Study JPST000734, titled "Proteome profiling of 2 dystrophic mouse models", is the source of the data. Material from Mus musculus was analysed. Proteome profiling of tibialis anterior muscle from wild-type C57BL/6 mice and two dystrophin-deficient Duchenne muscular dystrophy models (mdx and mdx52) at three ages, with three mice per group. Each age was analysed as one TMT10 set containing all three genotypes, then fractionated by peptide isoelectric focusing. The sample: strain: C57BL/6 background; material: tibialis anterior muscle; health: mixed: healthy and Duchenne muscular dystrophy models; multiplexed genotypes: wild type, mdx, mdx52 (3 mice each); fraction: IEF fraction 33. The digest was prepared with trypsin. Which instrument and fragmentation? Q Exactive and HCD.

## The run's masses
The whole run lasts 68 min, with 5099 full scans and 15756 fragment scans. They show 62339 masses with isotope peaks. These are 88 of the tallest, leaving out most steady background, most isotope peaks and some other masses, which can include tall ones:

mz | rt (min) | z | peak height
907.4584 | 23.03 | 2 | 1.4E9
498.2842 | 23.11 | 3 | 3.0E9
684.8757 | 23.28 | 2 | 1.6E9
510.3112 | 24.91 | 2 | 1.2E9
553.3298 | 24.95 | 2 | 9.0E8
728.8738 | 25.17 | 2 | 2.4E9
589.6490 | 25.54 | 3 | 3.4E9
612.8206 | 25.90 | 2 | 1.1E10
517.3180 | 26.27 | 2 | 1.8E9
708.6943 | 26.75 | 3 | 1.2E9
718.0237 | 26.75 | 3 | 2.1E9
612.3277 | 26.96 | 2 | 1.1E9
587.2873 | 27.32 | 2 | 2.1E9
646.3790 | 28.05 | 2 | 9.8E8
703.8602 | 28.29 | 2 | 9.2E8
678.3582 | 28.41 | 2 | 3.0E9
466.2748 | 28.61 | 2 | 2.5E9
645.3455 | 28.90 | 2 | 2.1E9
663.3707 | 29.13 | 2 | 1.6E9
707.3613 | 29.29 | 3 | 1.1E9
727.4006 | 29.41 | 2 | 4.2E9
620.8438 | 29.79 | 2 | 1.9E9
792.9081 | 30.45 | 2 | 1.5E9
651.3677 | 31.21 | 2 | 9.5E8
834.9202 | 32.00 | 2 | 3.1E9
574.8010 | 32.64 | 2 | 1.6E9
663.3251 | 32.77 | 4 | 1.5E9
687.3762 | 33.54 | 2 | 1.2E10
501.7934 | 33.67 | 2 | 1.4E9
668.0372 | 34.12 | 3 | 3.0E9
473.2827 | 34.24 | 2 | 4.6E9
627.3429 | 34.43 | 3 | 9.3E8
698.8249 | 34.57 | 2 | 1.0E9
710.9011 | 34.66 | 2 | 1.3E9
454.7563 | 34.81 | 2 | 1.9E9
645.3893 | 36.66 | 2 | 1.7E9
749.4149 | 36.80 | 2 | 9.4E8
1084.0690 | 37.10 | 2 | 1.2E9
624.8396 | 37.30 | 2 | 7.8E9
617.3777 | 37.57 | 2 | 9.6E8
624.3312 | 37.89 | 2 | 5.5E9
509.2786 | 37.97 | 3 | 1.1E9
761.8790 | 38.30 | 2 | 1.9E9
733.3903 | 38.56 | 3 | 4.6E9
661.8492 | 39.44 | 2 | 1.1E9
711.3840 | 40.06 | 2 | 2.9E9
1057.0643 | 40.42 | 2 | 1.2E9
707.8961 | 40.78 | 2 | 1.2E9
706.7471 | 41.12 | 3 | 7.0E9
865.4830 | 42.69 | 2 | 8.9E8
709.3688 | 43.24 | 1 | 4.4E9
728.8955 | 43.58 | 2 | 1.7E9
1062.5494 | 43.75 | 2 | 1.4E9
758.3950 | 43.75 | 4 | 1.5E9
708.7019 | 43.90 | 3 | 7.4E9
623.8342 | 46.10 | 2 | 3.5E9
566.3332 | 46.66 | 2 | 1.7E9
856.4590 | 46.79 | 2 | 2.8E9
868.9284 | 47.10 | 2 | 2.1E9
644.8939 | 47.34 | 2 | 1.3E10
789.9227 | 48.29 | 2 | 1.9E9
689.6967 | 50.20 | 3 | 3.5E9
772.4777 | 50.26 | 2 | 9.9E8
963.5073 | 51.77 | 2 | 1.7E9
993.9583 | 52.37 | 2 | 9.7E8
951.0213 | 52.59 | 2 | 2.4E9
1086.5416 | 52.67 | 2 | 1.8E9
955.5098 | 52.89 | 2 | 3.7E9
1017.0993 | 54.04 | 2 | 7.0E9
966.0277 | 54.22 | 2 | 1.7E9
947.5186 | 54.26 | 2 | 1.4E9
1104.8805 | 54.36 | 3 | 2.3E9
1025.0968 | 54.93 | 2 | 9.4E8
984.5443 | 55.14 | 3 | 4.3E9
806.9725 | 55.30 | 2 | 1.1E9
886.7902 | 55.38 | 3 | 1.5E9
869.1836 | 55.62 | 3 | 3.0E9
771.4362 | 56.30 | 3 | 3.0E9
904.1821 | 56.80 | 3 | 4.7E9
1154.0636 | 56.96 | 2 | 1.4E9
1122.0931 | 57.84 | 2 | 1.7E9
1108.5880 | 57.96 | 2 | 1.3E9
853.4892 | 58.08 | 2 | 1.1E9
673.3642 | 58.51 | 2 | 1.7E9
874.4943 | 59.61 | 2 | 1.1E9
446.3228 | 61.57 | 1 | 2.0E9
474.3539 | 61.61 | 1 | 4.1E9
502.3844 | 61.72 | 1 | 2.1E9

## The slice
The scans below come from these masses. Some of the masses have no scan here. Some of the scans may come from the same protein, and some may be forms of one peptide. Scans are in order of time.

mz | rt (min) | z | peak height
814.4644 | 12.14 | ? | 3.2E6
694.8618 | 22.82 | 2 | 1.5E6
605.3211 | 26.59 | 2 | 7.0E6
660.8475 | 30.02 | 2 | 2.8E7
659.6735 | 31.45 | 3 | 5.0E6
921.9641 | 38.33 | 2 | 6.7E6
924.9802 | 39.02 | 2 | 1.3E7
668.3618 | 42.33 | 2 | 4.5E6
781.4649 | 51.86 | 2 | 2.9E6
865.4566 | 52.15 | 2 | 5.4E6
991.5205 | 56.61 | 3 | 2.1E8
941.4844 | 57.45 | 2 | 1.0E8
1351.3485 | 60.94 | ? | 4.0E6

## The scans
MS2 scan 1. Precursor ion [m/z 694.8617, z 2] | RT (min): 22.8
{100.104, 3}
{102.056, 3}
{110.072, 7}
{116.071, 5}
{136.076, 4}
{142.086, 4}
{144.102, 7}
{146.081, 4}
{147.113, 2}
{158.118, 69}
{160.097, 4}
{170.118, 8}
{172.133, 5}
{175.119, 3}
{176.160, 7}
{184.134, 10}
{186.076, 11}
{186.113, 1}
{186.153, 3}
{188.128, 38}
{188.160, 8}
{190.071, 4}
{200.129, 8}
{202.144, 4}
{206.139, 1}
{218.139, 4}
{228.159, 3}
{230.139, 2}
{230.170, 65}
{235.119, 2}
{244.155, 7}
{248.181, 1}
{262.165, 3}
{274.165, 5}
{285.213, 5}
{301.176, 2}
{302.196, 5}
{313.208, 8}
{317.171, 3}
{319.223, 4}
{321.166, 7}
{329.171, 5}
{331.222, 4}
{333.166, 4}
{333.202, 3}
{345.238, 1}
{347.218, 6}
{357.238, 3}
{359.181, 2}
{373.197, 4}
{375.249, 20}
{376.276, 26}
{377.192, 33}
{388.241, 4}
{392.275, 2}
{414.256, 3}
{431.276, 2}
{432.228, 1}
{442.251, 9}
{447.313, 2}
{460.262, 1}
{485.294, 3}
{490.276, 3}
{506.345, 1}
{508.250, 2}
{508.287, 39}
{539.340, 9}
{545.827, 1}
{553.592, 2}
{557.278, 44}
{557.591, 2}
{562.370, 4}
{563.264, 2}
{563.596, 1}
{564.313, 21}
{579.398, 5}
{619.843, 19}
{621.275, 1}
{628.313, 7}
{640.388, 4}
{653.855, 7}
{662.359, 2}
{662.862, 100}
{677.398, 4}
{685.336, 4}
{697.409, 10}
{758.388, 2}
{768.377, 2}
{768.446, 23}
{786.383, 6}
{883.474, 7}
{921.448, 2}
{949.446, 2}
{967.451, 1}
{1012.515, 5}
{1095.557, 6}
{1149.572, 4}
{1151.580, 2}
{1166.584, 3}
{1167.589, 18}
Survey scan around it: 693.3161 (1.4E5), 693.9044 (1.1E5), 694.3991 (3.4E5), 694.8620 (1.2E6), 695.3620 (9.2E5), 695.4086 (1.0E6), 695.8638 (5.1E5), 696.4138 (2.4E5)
Match: (+229.16)-M(+15.99)EDAGTYK(+229.16) (90%)
Source protein: SLAM family member 5 (Cd84, Q18PI6)
Annotated peaks:
662.862,p-CH4SO 2+
230.170,tag ion
557.278,b3-CH4SO
376.276,y1
768.446,y5
697.409,y4
539.340,y2
442.251,b2-CH4SO
883.474,y6
628.313,b4-CH4SO
786.383,b6-CH4SO
1012.515,y7
136.076,imm(Y)
640.388,y3
685.336,b5-CH4SO
102.056,imm(E)
949.446,b7-CH4SO
621.275,b3

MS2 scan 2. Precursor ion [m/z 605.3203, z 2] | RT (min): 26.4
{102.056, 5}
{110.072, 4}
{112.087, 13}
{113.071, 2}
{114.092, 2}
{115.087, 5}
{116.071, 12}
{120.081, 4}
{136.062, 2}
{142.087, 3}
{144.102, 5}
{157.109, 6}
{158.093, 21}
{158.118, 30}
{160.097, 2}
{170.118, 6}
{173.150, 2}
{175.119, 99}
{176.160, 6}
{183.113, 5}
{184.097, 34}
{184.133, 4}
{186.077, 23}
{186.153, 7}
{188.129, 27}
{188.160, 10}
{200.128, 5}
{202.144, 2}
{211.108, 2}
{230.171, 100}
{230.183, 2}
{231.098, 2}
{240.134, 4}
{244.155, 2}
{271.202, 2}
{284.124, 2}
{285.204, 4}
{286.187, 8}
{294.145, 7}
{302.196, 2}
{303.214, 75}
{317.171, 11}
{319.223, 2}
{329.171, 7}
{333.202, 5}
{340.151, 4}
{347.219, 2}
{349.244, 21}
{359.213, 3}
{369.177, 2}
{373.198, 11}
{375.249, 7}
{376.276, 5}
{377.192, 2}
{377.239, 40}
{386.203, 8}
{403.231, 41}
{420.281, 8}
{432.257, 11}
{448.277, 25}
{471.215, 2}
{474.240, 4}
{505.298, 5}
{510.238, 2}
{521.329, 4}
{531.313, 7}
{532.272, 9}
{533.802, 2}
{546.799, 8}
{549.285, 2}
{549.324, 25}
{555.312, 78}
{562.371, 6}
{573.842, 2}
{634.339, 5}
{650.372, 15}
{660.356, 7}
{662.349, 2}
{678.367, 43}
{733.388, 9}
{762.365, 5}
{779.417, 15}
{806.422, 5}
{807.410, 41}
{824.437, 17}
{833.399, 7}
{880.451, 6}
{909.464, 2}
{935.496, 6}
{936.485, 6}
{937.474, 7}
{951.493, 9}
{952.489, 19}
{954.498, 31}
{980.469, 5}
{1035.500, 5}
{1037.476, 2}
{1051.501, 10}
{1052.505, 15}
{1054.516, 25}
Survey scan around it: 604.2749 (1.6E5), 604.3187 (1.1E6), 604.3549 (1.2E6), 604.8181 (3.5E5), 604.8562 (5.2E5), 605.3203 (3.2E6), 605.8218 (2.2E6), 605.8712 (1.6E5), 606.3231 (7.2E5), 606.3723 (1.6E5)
Match: (+229.16)-FATEEK(+100.02)R (90%)
Source protein: Titin (Ttn, A2ASS6)
Annotated peaks:
230.171,tag ion
175.119,y1
678.367,b4
403.231,y2
807.410,b5
377.239,b1
448.277,b2
549.324,b3
349.244,a1
158.093,y1-NH3
650.372,a4
779.417,a5
112.087,imm(R-NH3)
532.272,y3
420.281,a2
386.203,y2-NH3
531.313,b3-H2O
833.399,y6
660.356,b4-H2O
157.109,y1-H2O
762.365,y5
102.056,imm(E)
120.081,imm(F)
521.329,a3

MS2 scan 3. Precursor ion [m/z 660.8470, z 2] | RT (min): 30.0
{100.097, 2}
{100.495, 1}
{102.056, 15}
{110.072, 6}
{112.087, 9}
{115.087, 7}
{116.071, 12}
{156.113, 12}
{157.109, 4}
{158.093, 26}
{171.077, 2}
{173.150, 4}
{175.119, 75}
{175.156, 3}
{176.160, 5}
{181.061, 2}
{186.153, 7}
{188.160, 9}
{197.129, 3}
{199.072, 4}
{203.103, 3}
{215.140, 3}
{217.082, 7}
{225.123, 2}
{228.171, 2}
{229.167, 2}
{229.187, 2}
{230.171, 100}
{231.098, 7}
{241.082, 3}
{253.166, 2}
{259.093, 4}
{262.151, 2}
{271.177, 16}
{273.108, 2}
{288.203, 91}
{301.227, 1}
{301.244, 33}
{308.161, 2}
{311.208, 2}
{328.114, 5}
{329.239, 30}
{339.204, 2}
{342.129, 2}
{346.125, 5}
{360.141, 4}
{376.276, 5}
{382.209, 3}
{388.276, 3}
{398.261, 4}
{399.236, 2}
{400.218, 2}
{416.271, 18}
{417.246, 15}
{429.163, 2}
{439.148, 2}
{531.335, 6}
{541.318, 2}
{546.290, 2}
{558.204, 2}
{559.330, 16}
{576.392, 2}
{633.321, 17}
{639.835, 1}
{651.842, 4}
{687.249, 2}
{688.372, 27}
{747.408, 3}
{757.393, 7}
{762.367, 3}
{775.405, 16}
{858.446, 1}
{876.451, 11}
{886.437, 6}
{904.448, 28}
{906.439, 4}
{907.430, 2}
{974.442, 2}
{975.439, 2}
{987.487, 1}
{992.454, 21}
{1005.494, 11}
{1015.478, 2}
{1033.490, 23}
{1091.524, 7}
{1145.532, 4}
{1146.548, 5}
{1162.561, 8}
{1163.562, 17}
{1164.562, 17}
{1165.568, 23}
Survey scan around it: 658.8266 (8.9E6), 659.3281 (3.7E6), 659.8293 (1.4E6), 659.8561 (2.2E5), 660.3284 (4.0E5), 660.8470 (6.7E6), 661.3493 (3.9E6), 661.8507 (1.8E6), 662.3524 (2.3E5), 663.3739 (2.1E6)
Match: (+229.16)-VSE(+14.02)ESEELR (90%)
Source protein: Titin (Ttn, A2ASS6)
Annotated peaks:
230.171,tag ion
288.203,y2
175.119,y1
301.244,a1
329.239,b1
904.448,b6
688.372,b4
158.093,y1-NH3
1033.490,b7
992.454,y8
416.271,b2
633.321,y5
559.330,b3
775.405,b5
271.177,y2-NH3
417.246,y3
102.056,imm(E)
876.451,a6
1005.494,a7
112.087,imm(R-NH3)
231.098,internal SE(+14.02)
217.082,internal ES
757.393,b5-H2O
886.437,b6-H2O
531.335,a3
328.114,internal ESE-H2O
346.125,internal ESE
651.842,p-H2O 2+
360.141,internal SE(+14.02)E
157.109,y1-H2O
199.072,internal ES-H2O
259.093,internal EE
398.261,b2-H2O
747.408,a5
241.082,internal EE-H2O
762.367,y6
203.103,internal SE(+14.02)-CO
388.276,a2
342.129,internal SE(+14.02)E-H2O
399.236,y3-H2O
1015.478,b7-H2O
975.439,y8-H2O isotope
974.442,y8-H2O
273.108,internal E(+14.02)E
541.318,b3-H2O
308.161,y5-H2O 2+
546.290,y4
400.218,y3-NH3

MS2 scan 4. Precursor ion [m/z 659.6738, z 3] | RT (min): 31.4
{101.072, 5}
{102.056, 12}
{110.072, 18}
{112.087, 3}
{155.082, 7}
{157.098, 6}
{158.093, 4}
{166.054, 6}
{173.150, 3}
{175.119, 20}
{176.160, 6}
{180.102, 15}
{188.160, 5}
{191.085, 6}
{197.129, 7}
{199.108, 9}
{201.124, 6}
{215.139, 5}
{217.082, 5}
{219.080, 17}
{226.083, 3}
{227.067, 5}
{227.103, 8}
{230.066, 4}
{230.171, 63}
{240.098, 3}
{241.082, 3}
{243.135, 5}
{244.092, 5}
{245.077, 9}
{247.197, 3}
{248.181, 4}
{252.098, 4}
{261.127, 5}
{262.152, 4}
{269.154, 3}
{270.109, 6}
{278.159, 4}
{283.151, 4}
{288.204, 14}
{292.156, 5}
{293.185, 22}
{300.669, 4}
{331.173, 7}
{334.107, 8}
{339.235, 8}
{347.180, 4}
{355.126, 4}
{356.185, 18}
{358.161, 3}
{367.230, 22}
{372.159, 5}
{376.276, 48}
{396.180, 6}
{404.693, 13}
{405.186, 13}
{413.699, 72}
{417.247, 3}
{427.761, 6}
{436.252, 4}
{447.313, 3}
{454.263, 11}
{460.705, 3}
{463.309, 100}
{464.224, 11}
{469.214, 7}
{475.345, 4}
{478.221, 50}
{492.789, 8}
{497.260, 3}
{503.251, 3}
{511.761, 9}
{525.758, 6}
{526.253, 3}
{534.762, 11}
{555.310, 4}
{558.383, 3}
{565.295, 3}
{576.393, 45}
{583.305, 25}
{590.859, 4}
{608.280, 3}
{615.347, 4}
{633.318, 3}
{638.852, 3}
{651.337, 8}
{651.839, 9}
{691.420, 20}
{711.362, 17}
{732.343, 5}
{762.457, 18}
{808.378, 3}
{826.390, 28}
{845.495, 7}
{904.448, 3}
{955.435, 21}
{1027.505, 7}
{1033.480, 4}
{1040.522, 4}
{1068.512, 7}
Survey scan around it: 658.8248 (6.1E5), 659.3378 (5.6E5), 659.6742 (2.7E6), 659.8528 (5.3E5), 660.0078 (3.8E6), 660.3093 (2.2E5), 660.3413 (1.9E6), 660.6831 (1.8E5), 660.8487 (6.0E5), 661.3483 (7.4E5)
Match: (+229.16)-HSEQDELM(+15.99)ADISK(+229.16) (99%)
Source protein: Melanoma inhibitory activity protein 2 (Mia2, Q91ZV0)
Annotated peaks:
463.309,y2
413.699,b5 2+
230.171,tag ion
478.221,b6 2+
376.276,y1
576.393,y3
826.390,b5
583.305,b3
367.230,b1
955.435,b6
691.420,y4
762.457,y5
110.072,imm(H)
356.185,b4 2+
219.080,internal M(+15.99)A
711.362,b4
405.186,b5-NH3 2+
404.693,b5-H2O 2+
102.056,imm(E)
534.762,b7 2+
454.263,b2
245.077,internal DE
339.235,a1
334.107,internal M(+15.99)AD
845.495,y6-CH4SO
469.214,b6-H2O 2+
1068.512,b7
525.758,b7-H2O 2+
191.085,internal M(+15.99)A-CO
201.124,internal IS
261.127,internal LM(+15.99)
215.139,internal EL-CO
101.072,imm(Q)
292.156,b3 2+
243.135,internal EL
244.092,internal QD
227.067,internal DE-H2O
217.082,internal SE
555.310,a3
347.180,b4-H2O 2+
1040.522,a7
283.151,b3-H2O 2+
436.252,b2-H2O
808.378,b5-H2O
565.295,b3-H2O
608.280,b8 2+
358.161,internal DEL
558.383,y3-H2O
526.253,b7-NH3 2+

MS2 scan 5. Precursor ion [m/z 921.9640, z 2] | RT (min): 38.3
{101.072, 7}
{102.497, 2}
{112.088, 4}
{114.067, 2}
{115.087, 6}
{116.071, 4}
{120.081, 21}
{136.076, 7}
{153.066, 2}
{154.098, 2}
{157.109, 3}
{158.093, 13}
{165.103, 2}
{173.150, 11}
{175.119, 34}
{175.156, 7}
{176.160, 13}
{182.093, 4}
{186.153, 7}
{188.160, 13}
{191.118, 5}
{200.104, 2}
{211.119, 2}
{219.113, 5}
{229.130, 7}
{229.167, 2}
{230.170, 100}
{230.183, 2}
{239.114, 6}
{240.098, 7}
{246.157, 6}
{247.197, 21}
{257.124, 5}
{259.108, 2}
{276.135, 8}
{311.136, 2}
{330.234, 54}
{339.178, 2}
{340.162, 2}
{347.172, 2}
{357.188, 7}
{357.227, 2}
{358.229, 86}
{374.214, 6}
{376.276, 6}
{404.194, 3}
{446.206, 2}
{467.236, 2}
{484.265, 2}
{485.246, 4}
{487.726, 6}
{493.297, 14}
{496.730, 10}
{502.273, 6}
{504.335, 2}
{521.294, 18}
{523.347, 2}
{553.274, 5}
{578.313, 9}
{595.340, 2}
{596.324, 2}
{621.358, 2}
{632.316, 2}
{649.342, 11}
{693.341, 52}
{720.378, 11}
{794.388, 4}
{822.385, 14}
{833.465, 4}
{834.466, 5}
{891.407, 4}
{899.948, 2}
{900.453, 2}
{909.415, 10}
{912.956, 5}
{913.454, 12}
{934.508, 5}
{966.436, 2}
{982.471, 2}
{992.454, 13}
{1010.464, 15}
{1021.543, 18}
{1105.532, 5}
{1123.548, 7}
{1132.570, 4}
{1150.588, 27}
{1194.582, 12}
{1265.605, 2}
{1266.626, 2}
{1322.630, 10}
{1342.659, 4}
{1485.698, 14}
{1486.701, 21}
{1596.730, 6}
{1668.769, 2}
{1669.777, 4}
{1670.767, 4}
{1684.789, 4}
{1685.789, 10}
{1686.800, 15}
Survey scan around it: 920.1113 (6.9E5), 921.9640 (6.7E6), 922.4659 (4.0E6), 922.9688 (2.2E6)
Match: (+229.16)-QYGDESTLAFQQAR (99%)
Source protein: Phosphatidylinositol 4-kinase alpha (Pi4ka, E9Q3L2)
Annotated peaks:
230.170,tag ion
358.229,b1
330.234,a1
693.341,b4
175.119,y1
1150.588,y10
120.081,imm(F)
1486.701,y13 isotope
1021.543,y9
521.294,b2
1010.464,b7
493.297,a2
1485.698,y13
822.385,b5
992.454,b7-H2O
158.093,y1-NH3
913.454,p-NH3 2+
1194.582,b9
649.342,y5
720.378,y6
1322.630,y12
909.415,b6
578.313,b3
276.135,internal FQ
136.076,imm(Y)
1123.548,b8
357.188,y3-NH3
229.130,y2-NH3
101.072,imm(Q)
246.157,y2
374.214,y3
502.273,y4
257.124,internal QQ
191.118,internal AF-CO
1105.532,b8-H2O
934.508,y8
912.956,p-H2O 2+
219.113,internal AF
1132.570,y10-H2O
833.465,y7
891.407,b6-H2O
485.246,y4-NH3
112.088,imm(R-NH3)
794.388,a5
157.109,y1-H2O
404.194,internal FQQ
632.316,y5-NH3
347.172,internal AFQ
982.471,a7
1265.605,y11
200.104,internal QA
484.265,y4-H2O

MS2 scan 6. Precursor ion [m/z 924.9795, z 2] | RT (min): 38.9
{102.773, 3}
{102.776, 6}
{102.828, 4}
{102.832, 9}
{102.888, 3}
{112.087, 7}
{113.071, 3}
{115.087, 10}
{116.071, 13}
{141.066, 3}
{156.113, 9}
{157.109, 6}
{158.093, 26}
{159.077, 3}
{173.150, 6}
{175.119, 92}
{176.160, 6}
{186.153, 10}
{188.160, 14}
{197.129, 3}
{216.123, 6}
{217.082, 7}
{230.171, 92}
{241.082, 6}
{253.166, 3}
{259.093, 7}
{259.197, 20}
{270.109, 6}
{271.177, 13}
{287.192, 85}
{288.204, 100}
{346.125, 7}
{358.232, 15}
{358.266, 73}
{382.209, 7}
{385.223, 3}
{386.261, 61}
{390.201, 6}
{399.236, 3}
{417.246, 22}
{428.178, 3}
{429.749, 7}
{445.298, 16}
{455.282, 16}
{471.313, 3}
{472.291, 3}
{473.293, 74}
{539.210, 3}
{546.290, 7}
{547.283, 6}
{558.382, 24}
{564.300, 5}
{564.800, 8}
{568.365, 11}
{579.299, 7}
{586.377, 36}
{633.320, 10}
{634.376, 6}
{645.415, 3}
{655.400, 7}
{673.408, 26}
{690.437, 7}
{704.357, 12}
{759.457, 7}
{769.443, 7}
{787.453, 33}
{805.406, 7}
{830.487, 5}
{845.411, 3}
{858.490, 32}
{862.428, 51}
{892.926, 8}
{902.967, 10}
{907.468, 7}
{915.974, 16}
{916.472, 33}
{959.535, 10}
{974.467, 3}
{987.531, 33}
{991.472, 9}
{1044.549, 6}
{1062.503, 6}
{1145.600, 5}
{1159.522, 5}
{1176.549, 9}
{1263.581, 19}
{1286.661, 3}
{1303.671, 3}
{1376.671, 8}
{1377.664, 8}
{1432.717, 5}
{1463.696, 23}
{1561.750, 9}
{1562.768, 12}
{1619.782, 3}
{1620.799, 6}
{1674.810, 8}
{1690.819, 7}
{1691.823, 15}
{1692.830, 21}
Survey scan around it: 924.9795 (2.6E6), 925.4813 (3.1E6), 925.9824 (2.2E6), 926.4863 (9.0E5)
Match: (+229.16)-GVSLSNAEGTASEEIR (99%)
Source protein: Dystonin (Dst, Q91ZU6)
Annotated peaks:
288.204,y2
175.119,y1
230.171,tag ion
287.192,b1
473.293,b3
358.266,a2
386.261,b2
862.428,y8
586.377,b4
916.472,p-NH3 2+
787.453,b6
987.531,b8
858.490,b7
673.408,b5
158.093,y1-NH3
558.382,a4
1463.696,y14
417.246,y3
259.197,a1
1263.581,y12
915.974,p-H2O 2+
445.298,a3
455.282,b3-H2O
271.177,y2-NH3
704.357,y6
1562.768,y15
568.365,b4-H2O
633.320,y5
959.535,a8
1176.549,y11
1561.750,b14
991.472,y9
1377.664,y13 isotope
1376.671,y13
655.400,b5-H2O
759.457,a6
259.093,internal EE
769.443,b6-H2O
217.082,internal SE
346.125,internal SEE
805.406,y7
112.087,imm(R-NH3)
546.290,y4
1044.549,b9
1062.503,y10
241.082,internal EE-H2O
157.109,y1-H2O
1432.717,b13
1159.522,y11-NH3
1145.600,b10
1303.671,b12
399.236,y3-H2O
141.066,internal GT-H2O
645.415,a5
159.077,internal GT

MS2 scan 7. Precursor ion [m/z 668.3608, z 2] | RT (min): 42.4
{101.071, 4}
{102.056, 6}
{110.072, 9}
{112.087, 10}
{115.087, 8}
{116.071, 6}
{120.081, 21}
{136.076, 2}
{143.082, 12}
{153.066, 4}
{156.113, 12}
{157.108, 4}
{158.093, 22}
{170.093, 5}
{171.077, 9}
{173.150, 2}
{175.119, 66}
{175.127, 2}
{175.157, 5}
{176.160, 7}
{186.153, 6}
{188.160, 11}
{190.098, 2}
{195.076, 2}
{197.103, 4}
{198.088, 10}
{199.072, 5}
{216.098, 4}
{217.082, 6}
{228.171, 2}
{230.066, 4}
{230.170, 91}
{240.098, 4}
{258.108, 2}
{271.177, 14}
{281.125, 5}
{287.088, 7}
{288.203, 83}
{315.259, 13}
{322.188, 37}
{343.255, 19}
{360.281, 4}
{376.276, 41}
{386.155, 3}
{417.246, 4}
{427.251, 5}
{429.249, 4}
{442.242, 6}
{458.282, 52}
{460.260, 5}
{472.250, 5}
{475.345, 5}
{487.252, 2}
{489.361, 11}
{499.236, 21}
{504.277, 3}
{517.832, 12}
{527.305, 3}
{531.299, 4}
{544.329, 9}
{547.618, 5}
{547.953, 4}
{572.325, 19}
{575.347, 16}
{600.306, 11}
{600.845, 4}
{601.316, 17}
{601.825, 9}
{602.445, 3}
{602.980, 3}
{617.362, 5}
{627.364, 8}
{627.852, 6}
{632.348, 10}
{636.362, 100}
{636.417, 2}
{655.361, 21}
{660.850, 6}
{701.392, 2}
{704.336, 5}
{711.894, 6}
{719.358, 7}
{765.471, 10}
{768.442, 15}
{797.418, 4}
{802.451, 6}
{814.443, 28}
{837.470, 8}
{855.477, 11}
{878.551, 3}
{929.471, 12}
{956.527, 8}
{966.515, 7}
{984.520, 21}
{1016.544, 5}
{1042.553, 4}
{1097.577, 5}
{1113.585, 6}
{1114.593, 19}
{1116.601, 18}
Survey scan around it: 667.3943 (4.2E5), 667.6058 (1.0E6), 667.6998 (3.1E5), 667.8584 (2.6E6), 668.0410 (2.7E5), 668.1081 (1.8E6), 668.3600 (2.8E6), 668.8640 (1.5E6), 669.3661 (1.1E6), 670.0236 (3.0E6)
Match: (+229.16)-LDNM(+15.99)LSELR (99%)
Source protein: Dystonin (Dst, Q91ZU6)
Annotated peaks:
636.362,p-CH4SO 2+
230.170,tag ion
288.203,y2
175.119,y1
458.282,b2
814.443,y7-CH4SO
158.093,y1-NH3
655.361,b4-CH4SO
984.520,b7-CH4SO
572.325,b3
343.255,b1
768.442,b5-CH4SO
271.177,y2-NH3
315.259,a1
929.471,y8-CH4SO
855.477,b6-CH4SO
112.087,imm(R-NH3)
544.329,a3
719.358,b4
102.056,imm(E)
617.362,y5
417.246,y3
157.108,y1-H2O
504.277,y4
487.252,y4-NH3

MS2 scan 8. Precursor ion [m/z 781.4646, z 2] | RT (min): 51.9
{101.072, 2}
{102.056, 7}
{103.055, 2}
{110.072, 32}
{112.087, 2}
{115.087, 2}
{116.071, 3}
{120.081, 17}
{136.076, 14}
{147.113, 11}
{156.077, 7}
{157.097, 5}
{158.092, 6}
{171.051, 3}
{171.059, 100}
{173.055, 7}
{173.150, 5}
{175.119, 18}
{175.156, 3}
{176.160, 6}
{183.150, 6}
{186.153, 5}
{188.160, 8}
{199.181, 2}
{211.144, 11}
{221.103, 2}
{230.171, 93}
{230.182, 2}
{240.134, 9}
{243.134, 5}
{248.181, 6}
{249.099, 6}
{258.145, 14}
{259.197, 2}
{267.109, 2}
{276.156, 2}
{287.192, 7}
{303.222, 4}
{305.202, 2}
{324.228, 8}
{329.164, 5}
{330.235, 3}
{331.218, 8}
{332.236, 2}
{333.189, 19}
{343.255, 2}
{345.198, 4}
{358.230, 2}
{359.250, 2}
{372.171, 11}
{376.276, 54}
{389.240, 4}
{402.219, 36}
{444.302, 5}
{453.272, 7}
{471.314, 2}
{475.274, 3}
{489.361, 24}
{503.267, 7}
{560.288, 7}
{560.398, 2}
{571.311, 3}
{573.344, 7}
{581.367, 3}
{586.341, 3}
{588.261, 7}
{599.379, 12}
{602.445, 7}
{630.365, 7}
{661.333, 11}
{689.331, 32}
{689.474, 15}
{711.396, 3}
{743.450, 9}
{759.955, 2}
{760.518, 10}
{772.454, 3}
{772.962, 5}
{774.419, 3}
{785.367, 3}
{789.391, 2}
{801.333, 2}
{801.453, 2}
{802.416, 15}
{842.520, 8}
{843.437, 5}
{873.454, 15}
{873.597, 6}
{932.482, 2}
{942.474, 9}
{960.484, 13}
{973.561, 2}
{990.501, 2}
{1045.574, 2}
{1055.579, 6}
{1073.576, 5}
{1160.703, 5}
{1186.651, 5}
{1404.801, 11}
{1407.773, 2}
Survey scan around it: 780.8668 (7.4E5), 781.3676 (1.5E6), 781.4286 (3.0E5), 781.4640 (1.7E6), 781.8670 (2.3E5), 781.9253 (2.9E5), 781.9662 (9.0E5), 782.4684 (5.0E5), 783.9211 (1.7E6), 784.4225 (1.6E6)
Match: (+229.16)-GDTGEIASLLK(+229.16) (99%)
Source protein: NGFI-A-binding protein 2 (Nab2, Q61127)
Annotated peaks:
230.171,tag ion
376.276,y1
402.219,b2
689.331,b5
489.361,y2
689.474,y4
802.416,b6
873.454,b7
960.484,b8
661.333,a5
760.518,y5
942.474,b8-H2O
602.445,y3
503.267,b3
560.288,b4
102.056,imm(E)
287.192,b1
873.597,y6
1186.651,b10
1160.703,y9
1073.576,b9
772.962,p-H2O 2+ isotope
774.419,a6
475.274,a3
772.454,p-H2O 2+
359.250,y1-NH3
1045.574,a9
259.197,a1
Apparently also in the isolation window: (+229.16)-TIEGIVMAADSAR, 2+, precursor 781.93. Ions: y1 175.119, y3 333.189, b2 444.302, b3 573.344, b4 630.365, b5 743.450, b6 842.520, b7 973.561, y10 990.501

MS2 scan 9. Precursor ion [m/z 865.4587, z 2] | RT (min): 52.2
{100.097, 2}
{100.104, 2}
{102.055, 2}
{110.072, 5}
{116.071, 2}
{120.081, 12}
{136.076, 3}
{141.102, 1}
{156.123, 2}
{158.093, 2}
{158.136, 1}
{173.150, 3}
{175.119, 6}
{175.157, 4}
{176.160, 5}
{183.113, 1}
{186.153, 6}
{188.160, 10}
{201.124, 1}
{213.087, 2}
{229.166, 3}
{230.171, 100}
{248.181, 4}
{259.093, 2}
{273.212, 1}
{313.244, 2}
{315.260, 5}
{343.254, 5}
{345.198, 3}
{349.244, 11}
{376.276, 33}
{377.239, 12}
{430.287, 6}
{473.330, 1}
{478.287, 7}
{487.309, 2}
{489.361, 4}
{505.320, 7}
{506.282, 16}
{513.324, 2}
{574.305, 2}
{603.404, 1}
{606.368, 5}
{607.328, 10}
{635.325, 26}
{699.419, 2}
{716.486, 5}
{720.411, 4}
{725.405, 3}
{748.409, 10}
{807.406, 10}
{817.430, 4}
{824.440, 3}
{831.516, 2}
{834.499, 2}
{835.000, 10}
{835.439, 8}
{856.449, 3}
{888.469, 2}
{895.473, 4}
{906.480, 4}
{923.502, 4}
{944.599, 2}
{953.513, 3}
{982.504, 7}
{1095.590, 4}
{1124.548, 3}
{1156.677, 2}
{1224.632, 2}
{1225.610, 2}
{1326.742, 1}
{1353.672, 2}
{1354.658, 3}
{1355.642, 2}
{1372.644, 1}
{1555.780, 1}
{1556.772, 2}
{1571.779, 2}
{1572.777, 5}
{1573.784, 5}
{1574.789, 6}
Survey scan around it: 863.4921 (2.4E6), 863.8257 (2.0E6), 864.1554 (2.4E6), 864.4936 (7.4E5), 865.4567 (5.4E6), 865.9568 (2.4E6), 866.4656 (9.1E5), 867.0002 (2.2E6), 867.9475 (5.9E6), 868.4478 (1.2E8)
Match: (+229.16)-FEELSAW(+31.99)TEK(+229.16) (90%)
Source protein: Optineurin (Optn, Q8K3K8)
Annotated peaks:
230.171,tag ion
376.276,y1
635.325,b3
506.282,b2
377.239,b1
120.081,imm(F)
349.244,a1
607.328,a3
807.406,y4-NH3
748.409,b4
835.439,b5
982.504,y6
505.320,y2
478.287,a2
606.368,y3
895.473,y5
906.480,b6
1095.590,y7
817.430,b5-H2O
720.411,a4
824.440,y4
856.449,p-H2O 2+
1124.548,b7
1224.632,y8
487.309,y2-H2O
102.055,imm(E)
888.469,b6-H2O
1353.672,y9
259.093,internal EE
183.113,internal LS-H2O
201.124,internal LS

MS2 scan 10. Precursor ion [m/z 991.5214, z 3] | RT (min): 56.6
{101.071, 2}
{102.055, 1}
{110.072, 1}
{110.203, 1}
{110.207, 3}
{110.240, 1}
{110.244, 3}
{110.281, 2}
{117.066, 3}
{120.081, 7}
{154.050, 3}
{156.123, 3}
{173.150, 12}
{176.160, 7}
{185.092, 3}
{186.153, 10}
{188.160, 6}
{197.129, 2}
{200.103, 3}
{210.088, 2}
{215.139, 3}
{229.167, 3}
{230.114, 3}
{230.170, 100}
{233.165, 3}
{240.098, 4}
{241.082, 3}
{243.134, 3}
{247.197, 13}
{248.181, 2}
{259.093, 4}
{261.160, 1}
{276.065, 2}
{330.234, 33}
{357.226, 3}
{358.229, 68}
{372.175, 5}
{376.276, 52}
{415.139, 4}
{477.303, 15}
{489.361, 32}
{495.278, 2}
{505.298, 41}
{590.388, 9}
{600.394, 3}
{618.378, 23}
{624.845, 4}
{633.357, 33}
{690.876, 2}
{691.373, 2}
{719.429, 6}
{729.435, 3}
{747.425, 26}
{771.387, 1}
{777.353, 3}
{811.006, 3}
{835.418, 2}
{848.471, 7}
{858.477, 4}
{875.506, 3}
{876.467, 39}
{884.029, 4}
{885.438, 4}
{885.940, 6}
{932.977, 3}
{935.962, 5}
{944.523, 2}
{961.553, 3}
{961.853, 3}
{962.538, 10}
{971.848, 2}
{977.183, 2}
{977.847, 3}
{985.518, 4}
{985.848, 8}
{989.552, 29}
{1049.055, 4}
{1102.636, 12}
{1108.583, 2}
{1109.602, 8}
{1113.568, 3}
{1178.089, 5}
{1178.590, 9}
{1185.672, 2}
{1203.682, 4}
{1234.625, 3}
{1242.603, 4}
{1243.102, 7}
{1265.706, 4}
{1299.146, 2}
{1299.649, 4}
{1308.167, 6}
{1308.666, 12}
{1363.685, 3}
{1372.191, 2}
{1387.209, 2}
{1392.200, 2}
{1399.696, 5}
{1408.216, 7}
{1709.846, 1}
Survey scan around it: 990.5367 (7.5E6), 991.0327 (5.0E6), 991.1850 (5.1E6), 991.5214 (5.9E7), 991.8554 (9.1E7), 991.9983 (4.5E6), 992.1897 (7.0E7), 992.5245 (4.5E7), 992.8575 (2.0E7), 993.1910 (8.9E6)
Match: (+229.16)-QFLEELLTTQC(+57.02)DRFSQEEIK(+229.16) (99%)
Source protein: Myosin regulatory light chain 11 (Myl11, P97457)
Annotated peaks:
230.170,tag ion
358.229,b1
376.276,y1
505.298,b2
876.467,b5
330.234,a1
633.357,y8 2+
489.361,y2
989.552,b6
747.425,b4
618.378,b3
477.303,a2
1102.636,b7
1308.666,y19 2+ isotope
962.538,y6
1178.590,b17 2+ isotope
590.388,a3
985.848,p-NH3 3+
1109.602,y7
1243.102,b18 2+ isotope
120.081,imm(F)
848.471,a5
1308.167,y19 2+
885.940,y12 2+ isotope
719.429,a4
935.962,y13 2+
1178.089,b17 2+
372.175,internal LEE
624.845,y8-NH3 2+
1299.649,y19-NH3 2+
858.477,y5-NH3
1049.055,y15 2+
1265.706,y8
1203.682,b8
885.438,y12 2+
1242.603,b18 2+
985.518,p-H2O 3+
259.093,internal EE
1113.568,b16 2+
233.165,internal FL-CO
961.553,a6
1234.625,y18 2+
215.139,internal LT
243.134,internal LE
875.506,y5
729.435,y4-H2O
230.114,internal TQ
241.082,internal EE-H2O
600.394,y3-H2O
691.373,y9 2+ isotope
276.065,internal C(+57.02)D
1185.672,b8-H2O
1299.146,b19 2+
101.071,imm(Q)
197.129,internal LT-H2O
690.876,y9 2+
944.523,y6-H2O
261.160,internal FL
102.055,imm(E)

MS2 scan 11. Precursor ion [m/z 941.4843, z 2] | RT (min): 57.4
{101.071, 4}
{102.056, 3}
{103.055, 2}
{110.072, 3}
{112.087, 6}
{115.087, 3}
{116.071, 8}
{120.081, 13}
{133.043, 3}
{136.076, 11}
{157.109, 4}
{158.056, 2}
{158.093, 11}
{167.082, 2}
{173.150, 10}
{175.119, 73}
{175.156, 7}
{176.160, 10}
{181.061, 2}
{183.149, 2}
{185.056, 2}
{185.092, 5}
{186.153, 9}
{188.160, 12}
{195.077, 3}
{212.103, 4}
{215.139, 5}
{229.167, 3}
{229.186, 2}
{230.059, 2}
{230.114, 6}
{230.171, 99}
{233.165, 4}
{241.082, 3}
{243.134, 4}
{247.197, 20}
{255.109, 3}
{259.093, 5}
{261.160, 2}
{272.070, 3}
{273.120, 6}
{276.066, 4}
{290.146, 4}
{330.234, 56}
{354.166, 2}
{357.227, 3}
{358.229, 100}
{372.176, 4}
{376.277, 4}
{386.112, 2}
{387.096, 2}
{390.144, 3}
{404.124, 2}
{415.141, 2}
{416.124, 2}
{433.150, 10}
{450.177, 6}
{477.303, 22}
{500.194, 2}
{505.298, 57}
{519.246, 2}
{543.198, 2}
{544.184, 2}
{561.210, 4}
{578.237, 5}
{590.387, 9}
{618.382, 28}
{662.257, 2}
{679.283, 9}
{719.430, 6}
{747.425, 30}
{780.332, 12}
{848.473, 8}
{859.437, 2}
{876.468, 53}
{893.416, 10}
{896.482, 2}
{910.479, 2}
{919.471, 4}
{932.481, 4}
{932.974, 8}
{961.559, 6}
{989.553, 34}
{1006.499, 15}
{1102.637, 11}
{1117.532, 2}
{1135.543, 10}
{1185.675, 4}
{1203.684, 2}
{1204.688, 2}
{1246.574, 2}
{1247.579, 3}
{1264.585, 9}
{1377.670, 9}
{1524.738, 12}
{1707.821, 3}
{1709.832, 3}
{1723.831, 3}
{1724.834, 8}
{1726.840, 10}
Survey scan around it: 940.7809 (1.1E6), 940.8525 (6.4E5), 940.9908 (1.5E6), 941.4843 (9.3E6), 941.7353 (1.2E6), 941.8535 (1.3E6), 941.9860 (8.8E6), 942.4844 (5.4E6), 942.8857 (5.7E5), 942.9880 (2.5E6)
Relative to scan 10, this peptide measures about 1090.59 Da lighter. Recurring here: that scan's b1, b2, b3, b4, b5, b6, b7 and b8. Shifted by that mass: scan 10's y8 to 175.119 (y1 here).
Match: (+229.16)-QFLEELLTTQC(+57.02)DR (99%)
Source protein: Myosin regulatory light chain 11 (Myl11, P97457)
Annotated peaks:
358.229,b1
230.171,tag ion
175.119,y1
505.298,b2
330.234,a1
876.468,b5
989.553,b6
747.425,b4
618.382,b3
477.303,a2
1006.499,y8
120.081,imm(F)
780.332,y6
1524.738,y12
158.093,y1-NH3
1102.637,b7
433.150,y3-NH3
1135.543,y9
893.416,y7
1264.585,y10
1377.670,y11
590.387,a3
679.283,y5
848.473,a5
932.974,p-NH3 2+
112.087,imm(R-NH3)
273.120,y2-NH3
230.114,internal TQ
450.177,y3
719.430,a4
961.559,a6
215.139,internal LT
259.093,internal EE
578.237,y4
372.176,internal LEE
101.071,imm(Q)
233.165,internal FL-CO
290.146,y2
561.210,y4-NH3
243.134,internal LE
157.109,y1-H2O
276.066,internal C(+57.02)D
212.103,internal TQ-H2O
932.481,p-H2O 2+
1185.675,b8-H2O
390.144,internal TQC(+57.02)
241.082,internal EE-H2O
133.043,imm(C(cam))
102.056,imm(E)
1247.579,y10-H2O isotope
261.160,internal FL
1246.574,y10-H2O
662.257,y5-NH3
859.437,b5-NH3
1117.532,y9-H2O
1204.688,b8 isotope
354.166,internal LEE-H2O
1203.684,b8
519.246,internal FLEE
404.124,internal QC(+57.02)D

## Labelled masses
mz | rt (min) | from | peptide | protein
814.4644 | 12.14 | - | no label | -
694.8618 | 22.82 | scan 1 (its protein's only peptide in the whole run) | (+229.16)-M(+15.99)EDAGTYK(+229.16) | Cd84 (rests on one peptide)
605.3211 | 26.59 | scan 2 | (+229.16)-FATEEK(+100.02)R | Ttn
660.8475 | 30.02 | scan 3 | (+229.16)-VSE(+14.02)ESEELR | Ttn
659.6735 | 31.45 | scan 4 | (+229.16)-HSEQDELM(+15.99)ADISK(+229.16) | Mia2
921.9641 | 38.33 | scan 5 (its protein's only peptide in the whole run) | (+229.16)-QYGDESTLAFQQAR | Pi4ka (rests on one peptide)
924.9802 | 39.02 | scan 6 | (+229.16)-GVSLSNAEGTASEEIR | Dst
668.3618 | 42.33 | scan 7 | (+229.16)-LDNM(+15.99)LSELR | Dst
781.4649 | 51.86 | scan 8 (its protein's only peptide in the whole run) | (+229.16)-GDTGEIASLLK(+229.16) | Nab2 (rests on one peptide)
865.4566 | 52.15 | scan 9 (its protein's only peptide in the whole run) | (+229.16)-FEELSAW(+31.99)TEK(+229.16) | Optn (rests on one peptide)
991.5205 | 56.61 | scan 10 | (+229.16)-QFLEELLTTQC(+57.02)DRFSQEEIK(+229.16) | Myl11
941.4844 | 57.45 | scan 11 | (+229.16)-QFLEELLTTQC(+57.02)DR | Myl11
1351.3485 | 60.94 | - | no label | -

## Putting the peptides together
- Scans 2 and 3: 2 peptides of Titin (Ttn, A2ASS6). These scans cover residues 1051-1057 and 1996-2004 of its 35213 residues.
- Scans 6 and 7: 2 peptides of Dystonin (Dst, Q91ZU6). These scans cover residues 2682-2697 and 6606-6614 of its 7393 residues.
- Scans 10 and 11: 2 peptides of Myosin regulatory light chain 11 (Myl11, P97457). These scans cover residues 118-137 of its 169 residues.